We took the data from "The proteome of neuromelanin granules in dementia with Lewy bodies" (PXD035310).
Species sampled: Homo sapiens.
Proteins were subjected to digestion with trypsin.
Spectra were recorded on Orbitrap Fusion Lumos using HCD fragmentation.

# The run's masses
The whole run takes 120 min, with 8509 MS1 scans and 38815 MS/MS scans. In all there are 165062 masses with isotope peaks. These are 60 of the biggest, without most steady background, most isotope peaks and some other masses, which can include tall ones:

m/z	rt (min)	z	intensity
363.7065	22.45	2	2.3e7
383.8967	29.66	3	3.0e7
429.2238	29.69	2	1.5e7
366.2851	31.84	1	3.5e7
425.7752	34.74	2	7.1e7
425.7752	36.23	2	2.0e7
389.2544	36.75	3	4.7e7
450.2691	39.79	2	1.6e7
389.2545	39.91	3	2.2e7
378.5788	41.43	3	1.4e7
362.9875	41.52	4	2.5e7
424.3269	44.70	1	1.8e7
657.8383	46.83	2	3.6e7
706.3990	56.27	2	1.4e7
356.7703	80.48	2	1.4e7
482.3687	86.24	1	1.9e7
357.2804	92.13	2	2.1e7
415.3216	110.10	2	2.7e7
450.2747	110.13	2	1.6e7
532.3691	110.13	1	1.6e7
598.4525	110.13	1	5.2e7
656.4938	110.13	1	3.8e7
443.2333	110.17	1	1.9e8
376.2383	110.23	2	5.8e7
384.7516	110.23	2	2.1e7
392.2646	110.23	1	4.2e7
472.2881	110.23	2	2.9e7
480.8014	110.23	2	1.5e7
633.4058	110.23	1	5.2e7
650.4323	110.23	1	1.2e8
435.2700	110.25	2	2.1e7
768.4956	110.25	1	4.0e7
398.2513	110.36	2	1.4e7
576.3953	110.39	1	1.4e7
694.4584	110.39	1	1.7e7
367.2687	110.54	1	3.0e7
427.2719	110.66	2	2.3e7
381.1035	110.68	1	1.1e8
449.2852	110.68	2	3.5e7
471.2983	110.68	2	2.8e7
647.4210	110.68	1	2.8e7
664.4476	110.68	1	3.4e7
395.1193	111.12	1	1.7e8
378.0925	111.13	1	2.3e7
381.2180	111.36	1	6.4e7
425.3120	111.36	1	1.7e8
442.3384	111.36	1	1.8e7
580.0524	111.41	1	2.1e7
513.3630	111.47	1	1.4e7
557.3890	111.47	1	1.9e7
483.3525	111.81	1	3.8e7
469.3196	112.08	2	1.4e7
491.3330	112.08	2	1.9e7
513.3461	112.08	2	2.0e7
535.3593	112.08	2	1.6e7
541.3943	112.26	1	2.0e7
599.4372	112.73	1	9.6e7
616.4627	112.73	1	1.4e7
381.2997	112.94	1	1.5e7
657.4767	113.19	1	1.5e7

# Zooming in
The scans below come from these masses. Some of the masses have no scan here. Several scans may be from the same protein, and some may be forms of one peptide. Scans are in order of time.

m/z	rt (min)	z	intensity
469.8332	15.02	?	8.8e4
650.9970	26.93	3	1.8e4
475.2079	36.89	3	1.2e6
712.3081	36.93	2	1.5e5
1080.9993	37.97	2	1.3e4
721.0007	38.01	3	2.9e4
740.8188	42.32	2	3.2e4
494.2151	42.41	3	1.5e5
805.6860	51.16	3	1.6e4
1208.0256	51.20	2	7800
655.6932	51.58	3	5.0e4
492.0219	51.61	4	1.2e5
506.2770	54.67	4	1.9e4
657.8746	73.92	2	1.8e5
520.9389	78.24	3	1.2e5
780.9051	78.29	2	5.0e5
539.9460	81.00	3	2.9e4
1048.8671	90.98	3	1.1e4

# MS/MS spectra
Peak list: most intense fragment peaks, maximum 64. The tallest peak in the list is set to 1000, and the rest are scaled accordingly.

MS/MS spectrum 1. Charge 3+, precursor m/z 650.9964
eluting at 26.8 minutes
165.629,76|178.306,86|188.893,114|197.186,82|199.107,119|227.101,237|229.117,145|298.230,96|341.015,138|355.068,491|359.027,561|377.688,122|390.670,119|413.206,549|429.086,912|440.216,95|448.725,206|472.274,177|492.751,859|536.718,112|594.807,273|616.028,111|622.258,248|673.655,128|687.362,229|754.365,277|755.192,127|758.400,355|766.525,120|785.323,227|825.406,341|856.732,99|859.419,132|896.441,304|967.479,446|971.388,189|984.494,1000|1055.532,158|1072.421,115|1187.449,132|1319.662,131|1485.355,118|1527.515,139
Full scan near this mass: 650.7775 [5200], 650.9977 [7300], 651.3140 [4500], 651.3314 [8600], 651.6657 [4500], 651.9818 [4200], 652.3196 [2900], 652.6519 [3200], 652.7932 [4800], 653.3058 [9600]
Interpreted peaks:
472.274	y4
687.362	y7 +GAS
758.400	y8 +A
984.494	y10 +PE
492.751	y10^2
1055.532	y11 +A
754.365	b8
377.688	b8^2
825.406	b9 +A
413.206	b9^2
896.441	b10 +A
448.725	b10^2
967.479	b11 +A
440.216	b10-NH3^2
199.107	int EP-CO
227.101	int EP
229.117	int VE
Interpretation: AEKGEPAAAAAPEAGASPVEK, 90%

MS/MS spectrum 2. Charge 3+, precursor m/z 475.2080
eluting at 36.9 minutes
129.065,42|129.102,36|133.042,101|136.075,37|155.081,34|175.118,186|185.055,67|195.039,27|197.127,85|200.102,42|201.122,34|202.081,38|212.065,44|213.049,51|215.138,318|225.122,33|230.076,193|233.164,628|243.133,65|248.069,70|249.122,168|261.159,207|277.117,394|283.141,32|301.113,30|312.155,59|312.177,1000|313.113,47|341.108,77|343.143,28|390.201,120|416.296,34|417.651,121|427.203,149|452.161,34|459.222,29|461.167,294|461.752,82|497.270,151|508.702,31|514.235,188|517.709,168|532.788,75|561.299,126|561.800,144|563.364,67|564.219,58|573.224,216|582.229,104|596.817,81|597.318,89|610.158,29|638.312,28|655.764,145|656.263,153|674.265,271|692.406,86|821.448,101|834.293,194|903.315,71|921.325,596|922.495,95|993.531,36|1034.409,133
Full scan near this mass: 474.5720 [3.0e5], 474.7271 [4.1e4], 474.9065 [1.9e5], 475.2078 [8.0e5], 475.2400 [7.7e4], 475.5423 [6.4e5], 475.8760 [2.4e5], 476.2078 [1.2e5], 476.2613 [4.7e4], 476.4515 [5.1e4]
Interpreted peaks:
175.118	y1 +R
312.177	y2 +H
427.203	y3 +D
514.235	y4 +S
674.265	y5 +C(cam)
834.293	y6 +C(cam)
417.651	y6^2
921.325	y7 +S
461.167	y7^2
1034.409	y8 +I
517.709	y8^2
582.229	y9^2 +E
655.764	y10^2 +F
261.159	b2 +IF
390.201	b3 +E
903.315	y7-H2O
452.161	y7-H2O^2
508.702	y8-H2O^2
573.224	y9-H2O^2
233.164	a2
201.122	int IS
215.138	int EI-CO
225.122	int EI-H2O
243.133	int EI
248.069	int SC(cam)
249.122	int FE-CO
277.117	int FE
133.042	immonium C(cam)
656.263	y10^2 isotope
Interpretation: IFEISC(cam)C(cam)SDHR, 99%
Probably mixed in: DNAGAATEEFIKR/3 at m/z 474.57, with b2 230.076, b3 301.113, y3 416.296, y4 563.364, y5 692.406, y6 821.448, y7 922.495, y8 993.531

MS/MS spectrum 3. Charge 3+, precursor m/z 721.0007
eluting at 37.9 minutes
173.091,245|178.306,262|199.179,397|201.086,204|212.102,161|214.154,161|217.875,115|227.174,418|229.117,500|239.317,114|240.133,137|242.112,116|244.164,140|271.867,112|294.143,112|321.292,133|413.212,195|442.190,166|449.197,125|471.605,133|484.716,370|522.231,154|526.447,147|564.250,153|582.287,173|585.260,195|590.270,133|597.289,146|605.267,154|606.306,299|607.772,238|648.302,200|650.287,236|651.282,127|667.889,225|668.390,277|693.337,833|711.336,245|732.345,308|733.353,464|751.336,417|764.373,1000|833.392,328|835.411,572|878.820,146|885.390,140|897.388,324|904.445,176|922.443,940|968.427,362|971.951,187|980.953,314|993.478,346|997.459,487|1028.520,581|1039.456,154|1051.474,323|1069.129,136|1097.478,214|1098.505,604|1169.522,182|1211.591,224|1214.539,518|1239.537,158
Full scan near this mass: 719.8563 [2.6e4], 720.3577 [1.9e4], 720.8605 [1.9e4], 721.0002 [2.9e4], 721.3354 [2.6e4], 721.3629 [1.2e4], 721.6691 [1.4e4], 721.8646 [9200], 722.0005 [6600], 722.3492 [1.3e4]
Interpreted peaks:
244.164	y2 +PK
606.306	y6
693.337	y7 +S
764.373	y8 +A
835.411	y9 +A
922.443	y10 +S
993.478	y11 +A
980.953	y22^2
201.086	b2 +AE
442.190	b5 +PGS
968.427	b11
1097.478	b12 +E
1239.537	b14 +AA
971.951	y22-H2O^2
173.091	a2
242.112	int PGS
Interpretation: AEPGSPTAAEGEAASAASSTSSPK, 99%

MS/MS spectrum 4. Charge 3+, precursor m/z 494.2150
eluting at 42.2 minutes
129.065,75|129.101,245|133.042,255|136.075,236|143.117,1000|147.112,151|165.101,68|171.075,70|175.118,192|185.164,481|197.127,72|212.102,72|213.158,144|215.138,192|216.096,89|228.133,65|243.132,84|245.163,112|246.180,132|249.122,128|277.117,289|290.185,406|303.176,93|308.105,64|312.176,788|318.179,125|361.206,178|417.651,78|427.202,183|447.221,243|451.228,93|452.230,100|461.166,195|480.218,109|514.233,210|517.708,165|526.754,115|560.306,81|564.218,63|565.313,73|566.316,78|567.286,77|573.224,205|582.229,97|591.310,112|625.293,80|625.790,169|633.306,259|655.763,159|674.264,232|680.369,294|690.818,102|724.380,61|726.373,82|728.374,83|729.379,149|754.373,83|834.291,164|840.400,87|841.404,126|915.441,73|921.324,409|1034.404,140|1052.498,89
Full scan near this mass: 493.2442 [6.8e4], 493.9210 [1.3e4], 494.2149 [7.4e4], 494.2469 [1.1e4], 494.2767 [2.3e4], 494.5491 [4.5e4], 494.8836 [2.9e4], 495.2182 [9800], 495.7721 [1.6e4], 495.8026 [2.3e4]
Compared with scan 2, this peptide measures about 57.02 Da heavier. Recurring here: scan 2's y6, y6^2, y7, y7^2, y8, y8^2, y9^2 and y10^2. Moved by the same mass: that scan's b2 to 318.179, b3 to 447.221.
Interpreted peaks:
175.118	y1 +R
312.176	y2 +H
427.202	y3 +D
514.233	y4 +S
674.264	y5 +C(cam)
834.291	y6 +C(cam)
417.651	y6^2
921.324	y7 +S
461.166	y7^2
1034.404	y8 +I
517.708	y8^2
582.229	y9^2 +E
655.763	y10^2 +F
318.179	b2 +(cam)-IF
447.221	b3 +E
560.306	b4 +I
573.224	y9-H2O^2
143.117	a1
290.185	a2
215.138	int EI-CO
243.132	int EI
249.122	int FE-CO
277.117	int FE
133.042	immonium C(cam)
Interpretation: (cam)-IFEISC(cam)C(cam)SDHR, 85%

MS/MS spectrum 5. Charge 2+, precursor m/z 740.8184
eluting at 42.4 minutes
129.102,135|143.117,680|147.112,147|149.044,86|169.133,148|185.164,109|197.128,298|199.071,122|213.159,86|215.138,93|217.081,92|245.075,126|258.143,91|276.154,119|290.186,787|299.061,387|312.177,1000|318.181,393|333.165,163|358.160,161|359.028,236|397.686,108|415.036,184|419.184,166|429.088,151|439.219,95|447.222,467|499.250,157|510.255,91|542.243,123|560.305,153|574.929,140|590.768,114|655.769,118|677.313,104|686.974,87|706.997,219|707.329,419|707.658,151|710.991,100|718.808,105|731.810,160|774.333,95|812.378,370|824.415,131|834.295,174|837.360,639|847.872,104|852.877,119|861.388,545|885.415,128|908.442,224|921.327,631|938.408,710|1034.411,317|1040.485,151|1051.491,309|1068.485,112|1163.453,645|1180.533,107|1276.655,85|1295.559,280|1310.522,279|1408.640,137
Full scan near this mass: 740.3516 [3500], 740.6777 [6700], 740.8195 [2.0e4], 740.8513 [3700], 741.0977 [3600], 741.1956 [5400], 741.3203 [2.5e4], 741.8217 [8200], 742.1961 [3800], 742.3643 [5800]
Same neutral mass as scan 4, at another charge and at about the same time. The peaks in common include that scan's b2, b3, b4, y2, y6, y7, y8 and y10^2.
Interpreted peaks:
312.177	y2 +HR
834.295	y6
921.327	y7 +S
1034.411	y8 +I
1163.453	y9 +E
1310.522	y10 +F
655.769	y10^2
318.181	b2 +(cam)-IF
447.222	b3 +E
560.305	b4 +I
143.117	a1
290.186	a2
731.810	p-H2O^2
Interpretation: (cam)-IFEISC(cam)C(cam)SDHR, 80%

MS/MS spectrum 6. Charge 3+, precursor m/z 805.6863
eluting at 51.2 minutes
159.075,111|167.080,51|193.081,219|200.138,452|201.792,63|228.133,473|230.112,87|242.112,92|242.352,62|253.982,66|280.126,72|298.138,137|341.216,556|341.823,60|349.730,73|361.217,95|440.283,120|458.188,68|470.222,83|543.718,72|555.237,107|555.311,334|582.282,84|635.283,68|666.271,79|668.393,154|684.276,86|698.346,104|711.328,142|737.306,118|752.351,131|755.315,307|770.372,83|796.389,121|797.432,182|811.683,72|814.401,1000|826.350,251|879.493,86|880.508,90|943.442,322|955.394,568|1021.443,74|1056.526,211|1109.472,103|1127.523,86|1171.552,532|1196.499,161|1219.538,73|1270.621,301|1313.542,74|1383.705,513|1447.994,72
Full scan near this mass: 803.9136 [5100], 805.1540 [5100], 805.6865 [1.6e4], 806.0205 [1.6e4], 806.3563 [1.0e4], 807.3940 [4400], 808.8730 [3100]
Interpreted peaks:
193.081	y2 +SS
1021.443	y12
1219.538	y14 +PT
298.138	b3 +EAP
555.237	b6 +AEG
684.276	b7 +E
755.315	b8 +A
826.350	b9 +A
955.394	b10 +E
1109.472	b12 +PG
1196.499	b13 +S
280.126	b3-H2O
666.271	b7-H2O
737.306	b8-H2O
230.112	int AAS
242.112	int PGS
470.222	int PTAAE
Interpretation: EAPAEGEAAEPGSPTAAEGEAASAASS, 90%

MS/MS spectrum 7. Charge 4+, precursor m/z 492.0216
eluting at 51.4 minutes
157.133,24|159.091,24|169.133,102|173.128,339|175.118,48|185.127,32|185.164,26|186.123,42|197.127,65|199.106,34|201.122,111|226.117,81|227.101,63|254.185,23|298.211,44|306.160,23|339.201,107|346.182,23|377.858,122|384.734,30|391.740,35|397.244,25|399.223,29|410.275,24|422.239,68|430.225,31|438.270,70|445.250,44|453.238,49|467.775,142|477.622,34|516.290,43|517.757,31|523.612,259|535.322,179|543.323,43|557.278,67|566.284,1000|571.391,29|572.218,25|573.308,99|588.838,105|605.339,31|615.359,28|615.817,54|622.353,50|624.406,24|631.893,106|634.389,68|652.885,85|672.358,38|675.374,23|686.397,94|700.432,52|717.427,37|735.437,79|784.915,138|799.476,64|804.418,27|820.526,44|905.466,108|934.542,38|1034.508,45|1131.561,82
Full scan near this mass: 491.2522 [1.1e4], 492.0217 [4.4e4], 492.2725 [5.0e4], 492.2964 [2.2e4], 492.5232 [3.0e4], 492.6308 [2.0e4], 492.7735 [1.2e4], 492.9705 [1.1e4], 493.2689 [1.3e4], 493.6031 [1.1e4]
Interpreted peaks:
175.118	y1 +R
675.374	y5
804.418	y6 +E
905.466	y7 +T
453.238	y7^2
1034.508	y8 +E
517.757	y8^2
1131.561	y9 +P
566.284	y9^2
377.858	y9^3
615.817	y10^2 +V
672.358	y11^2 +L
784.915	y13^2 +PQ
523.612	y13^3
201.122	b2 +SL
397.244	b4 +PV
622.353	b6 +PQ
735.437	b7 +L
543.323	y4-NH3
557.278	y9-H2O^2
717.427	b7-H2O
173.128	a2
169.133	int PV-CO
197.127	int PV
199.106	int PE-CO
226.117	int PQ
227.101	int PE
339.201	int PQL
422.239	int PVPQ
438.270	int VPQL
535.322	int PVPQL
572.218	int PETED
634.389	int PVPQLV
Interpretation: SLPVPQLVPETEDEKKR, 99%

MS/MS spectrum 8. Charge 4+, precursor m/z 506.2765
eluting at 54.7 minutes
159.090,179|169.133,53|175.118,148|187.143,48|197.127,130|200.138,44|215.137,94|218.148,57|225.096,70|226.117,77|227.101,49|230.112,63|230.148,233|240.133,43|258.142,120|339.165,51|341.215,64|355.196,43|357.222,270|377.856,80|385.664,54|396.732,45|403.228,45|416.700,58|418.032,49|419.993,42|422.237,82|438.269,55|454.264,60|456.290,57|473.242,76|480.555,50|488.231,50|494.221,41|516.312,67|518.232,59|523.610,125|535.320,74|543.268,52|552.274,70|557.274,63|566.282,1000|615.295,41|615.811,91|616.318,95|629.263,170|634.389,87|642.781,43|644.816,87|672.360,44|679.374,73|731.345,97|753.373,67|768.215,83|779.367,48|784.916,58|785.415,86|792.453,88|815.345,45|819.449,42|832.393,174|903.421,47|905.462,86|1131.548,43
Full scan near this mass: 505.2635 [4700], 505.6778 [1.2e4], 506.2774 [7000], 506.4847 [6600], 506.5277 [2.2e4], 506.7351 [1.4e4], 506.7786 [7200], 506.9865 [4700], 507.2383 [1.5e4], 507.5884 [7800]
Compared with scan 7, this peptide measures about 57.02 Da heavier. Recurring here: that scan's y7, y9, y9^2, y9^3, y10^2, y11^2, y13^2 and y13^3. Moved by the same mass: scan 7's b2 to 258.142, b4 to 454.264, b6 to 679.374, b7 to 792.453.
Interpreted peaks:
175.118	y1 +R
905.462	y7
1131.548	y9 +PE
566.282	y9^2
377.856	y9^3
615.811	y10^2 +V
672.360	y11^2 +L
784.916	y13^2 +PQ
523.610	y13^3
258.142	b2 +(cam)-SL
355.196	b3 +P
454.264	b4 +V
679.374	b6 +PQ
792.453	b7 +L
557.274	y9-H2O^2
240.133	b2-H2O
230.148	a2
169.133	int PV-CO
197.127	int PV
226.117	int PQ
227.101	int PE
341.215	int QLV
422.237	int PVPQ
438.269	int VPQL
535.320	int PVPQL
634.389	int PVPQLV
616.318	y10^2 isotope
785.415	y13^2 isotope
Interpretation: (cam)-SLPVPQLVPETEDEKKR, 65%

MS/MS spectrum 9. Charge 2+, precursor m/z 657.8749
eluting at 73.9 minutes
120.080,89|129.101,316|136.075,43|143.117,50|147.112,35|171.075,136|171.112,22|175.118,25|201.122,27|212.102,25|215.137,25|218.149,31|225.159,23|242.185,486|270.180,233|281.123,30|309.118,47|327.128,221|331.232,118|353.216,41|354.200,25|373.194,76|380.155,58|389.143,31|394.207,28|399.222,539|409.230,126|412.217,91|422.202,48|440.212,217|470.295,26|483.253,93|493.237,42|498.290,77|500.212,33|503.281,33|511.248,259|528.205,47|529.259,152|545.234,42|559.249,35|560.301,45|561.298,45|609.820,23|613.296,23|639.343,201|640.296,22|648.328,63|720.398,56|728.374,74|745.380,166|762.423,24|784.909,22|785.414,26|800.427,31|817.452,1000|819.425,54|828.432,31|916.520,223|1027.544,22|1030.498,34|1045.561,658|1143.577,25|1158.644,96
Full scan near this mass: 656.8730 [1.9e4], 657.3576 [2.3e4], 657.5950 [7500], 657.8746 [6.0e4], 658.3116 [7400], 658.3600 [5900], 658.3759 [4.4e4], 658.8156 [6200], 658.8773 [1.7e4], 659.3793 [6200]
Interpreted peaks:
175.118	y1 +R
720.398	y6
817.452	y7 +P
409.230	y7^2
916.520	y8 +V
1045.561	y9 +E
1158.644	y10 +L
270.180	b2 +(cam)-VL
399.222	b3 +E
498.290	b4 +V
800.427	y7-NH3
1027.544	y9-H2O
129.101	a1
242.185	a2
470.295	a4
136.075	immonium Y
Interpretation: (cam)-VLEVPPVVYSR, 80%

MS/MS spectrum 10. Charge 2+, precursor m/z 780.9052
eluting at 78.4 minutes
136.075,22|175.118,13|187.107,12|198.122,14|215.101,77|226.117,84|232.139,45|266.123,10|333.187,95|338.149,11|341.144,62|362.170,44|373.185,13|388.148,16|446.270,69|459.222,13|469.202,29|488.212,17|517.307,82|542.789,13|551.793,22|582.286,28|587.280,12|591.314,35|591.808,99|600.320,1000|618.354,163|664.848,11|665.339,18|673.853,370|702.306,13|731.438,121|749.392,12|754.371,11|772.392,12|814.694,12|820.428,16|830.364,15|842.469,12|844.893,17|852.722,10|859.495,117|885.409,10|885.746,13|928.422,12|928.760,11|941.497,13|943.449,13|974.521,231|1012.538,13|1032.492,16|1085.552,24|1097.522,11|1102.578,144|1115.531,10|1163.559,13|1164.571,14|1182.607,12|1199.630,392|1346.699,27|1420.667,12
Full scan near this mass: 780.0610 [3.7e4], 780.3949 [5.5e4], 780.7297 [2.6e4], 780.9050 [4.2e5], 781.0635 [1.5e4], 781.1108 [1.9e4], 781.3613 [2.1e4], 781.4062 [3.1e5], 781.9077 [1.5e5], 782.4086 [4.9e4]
Interpreted peaks:
175.118	y1 +R
232.139	y2 +G
333.187	y3 +T
446.270	y4 +L
517.307	y5 +A
618.354	y6 +T
731.438	y7 +L
859.495	y8 +Q
974.521	y9 +D
1102.578	y10 +Q
551.793	y10^2
1199.630	y11 +P
600.320	y11^2
1346.699	y12 +F
673.853	y12^2
215.101	b2 +VD
362.170	b3 +F
459.222	b4 +P
587.280	b5 +Q
702.306	b6 +D
830.364	b7 +Q
943.449	b8 +L
1115.531	b10 +TA
842.469	y8-NH3
1085.552	y10-NH3
542.789	y10-H2O^2
1182.607	y11-NH3
591.314	y11-H2O^2
591.808	y11-NH3^2
664.848	y12-H2O^2
665.339	y12-NH3^2
1097.522	b10-H2O
187.107	a2
772.392	p-NH3^2
198.122	int PQ-CO
226.117	int PQ
341.144	int PQD
373.185	int FPQ
469.202	int PQDQ
488.212	int DFPQ
582.286	int PQDQL
Interpretation: VDFPQDQLTALTGR, 99%

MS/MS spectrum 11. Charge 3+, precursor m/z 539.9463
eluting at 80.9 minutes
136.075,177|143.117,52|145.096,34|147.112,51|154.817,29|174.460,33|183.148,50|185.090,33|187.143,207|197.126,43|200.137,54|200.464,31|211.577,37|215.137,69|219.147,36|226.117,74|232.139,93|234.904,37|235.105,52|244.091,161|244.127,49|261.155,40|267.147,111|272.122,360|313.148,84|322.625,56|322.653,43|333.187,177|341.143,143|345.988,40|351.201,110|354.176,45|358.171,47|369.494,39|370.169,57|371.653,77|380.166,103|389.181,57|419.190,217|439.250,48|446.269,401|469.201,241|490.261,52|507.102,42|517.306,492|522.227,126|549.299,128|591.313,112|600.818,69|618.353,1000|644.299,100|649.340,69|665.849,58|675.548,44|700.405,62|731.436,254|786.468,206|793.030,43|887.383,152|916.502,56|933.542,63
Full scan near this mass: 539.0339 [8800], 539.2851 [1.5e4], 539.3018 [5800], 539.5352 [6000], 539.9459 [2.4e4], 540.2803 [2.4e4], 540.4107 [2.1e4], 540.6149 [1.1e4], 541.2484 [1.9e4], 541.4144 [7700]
Against scan 10, the neutral mass is about 57.02 Da heavier. Recurring here: that scan's y2, y3, y4, y5, y6 and y7. Shifted by that mass: that scan's b2 to 272.122, b3 to 419.190, b5 to 644.299, b7 to 887.383.
Interpreted peaks:
232.139	y2 +GR
333.187	y3 +T
446.269	y4 +L
517.306	y5 +A
618.353	y6 +T
731.436	y7 +L
272.122	b2 +(cam)-VD
419.190	b3 +F
644.299	b5 +PQ
887.383	b7 +DQ
591.313	y11-H2O^2
244.127	a2
187.143	int LT-CO
197.126	int LT-H2O
215.137	int LT
226.117	int PQ
244.091	int QD
341.143	int PQD
469.201	int PQDQ
Interpretation: (cam)-VDFPQDQLTALTGR, 70%

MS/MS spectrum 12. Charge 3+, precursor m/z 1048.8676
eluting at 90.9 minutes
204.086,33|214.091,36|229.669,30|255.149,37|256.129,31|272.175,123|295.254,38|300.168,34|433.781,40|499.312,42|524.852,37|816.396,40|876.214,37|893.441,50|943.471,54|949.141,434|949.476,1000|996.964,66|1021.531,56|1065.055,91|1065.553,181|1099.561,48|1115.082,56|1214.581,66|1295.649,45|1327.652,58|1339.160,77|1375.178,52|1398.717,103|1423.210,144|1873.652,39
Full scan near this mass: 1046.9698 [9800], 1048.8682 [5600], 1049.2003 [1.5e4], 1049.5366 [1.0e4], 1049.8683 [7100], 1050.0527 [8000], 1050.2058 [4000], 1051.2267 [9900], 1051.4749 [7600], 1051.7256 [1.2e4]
Interpreted peaks:
1099.561	y10
1214.581	y11 +D
1327.652	y12 +I
1398.717	y13 +A
1021.531	y19^2
1065.055	y20^2 +S
1295.649	y24^2
1339.160	y25^2 +S
1423.210	y27^2 +PA
949.141	y27^3
300.168	b2 +WL
272.175	a2
256.129	int PAS
949.476	y27^3 isotope
1065.553	y20^2 isotope
Interpretation: WLPASM(ox)NTVSTQSLTLAIDSC(cam)HGTVVALR, 90%

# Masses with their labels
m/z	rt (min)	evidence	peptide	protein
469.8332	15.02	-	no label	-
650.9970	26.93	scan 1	AEKGEPAAAAAPEAGASPVEK	MARCKS
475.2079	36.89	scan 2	IFEISC(cam)C(cam)SDHR	SIAE
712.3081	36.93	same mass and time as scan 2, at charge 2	IFEISC(cam)C(cam)SDHR	SIAE
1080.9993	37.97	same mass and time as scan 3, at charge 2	AEPGSPTAAEGEAASAASSTSSPK	MARCKS
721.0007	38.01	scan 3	AEPGSPTAAEGEAASAASSTSSPK	MARCKS
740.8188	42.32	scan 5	(cam)-IFEISC(cam)C(cam)SDHR (uncertain)	SIAE, if the peptide is right
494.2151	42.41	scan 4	(cam)-IFEISC(cam)C(cam)SDHR	SIAE
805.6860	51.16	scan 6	EAPAEGEAAEPGSPTAAEGEAASAASS	MARCKS
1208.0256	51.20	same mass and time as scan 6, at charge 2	EAPAEGEAAEPGSPTAAEGEAASAASS	MARCKS
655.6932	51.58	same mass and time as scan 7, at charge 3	SLPVPQLVPETEDEKKR	ACOT7
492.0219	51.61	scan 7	SLPVPQLVPETEDEKKR	ACOT7
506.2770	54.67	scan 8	(cam)-SLPVPQLVPETEDEKKR (uncertain)	ACOT7, if the peptide is right
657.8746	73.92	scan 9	(cam)-VLEVPPVVYSR (uncertain)	ACOT7, if the peptide is right
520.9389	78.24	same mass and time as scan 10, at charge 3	VDFPQDQLTALTGR	MDH2
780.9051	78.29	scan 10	VDFPQDQLTALTGR	MDH2
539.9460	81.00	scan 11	(cam)-VDFPQDQLTALTGR (uncertain)	MDH2, if the peptide is right
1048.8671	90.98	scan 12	WLPASM(ox)NTVSTQSLTLAIDSC(cam)HGTVVALR	SIAE

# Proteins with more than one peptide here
- Scans 1, 3 and 6: 3 peptides of Myristoylated alanine-rich C-kinase substrate (MARCKS, P29966). These scans cover residues 85-137 of its 332 residues.
- Scans 2, 4 and 12: 2 peptides of Sialate O-acetylesterase (SIAE, Q9HAT2). These scans cover residues 438-448 and 451-479 of its 523 residues. Scan 5 may belong here too.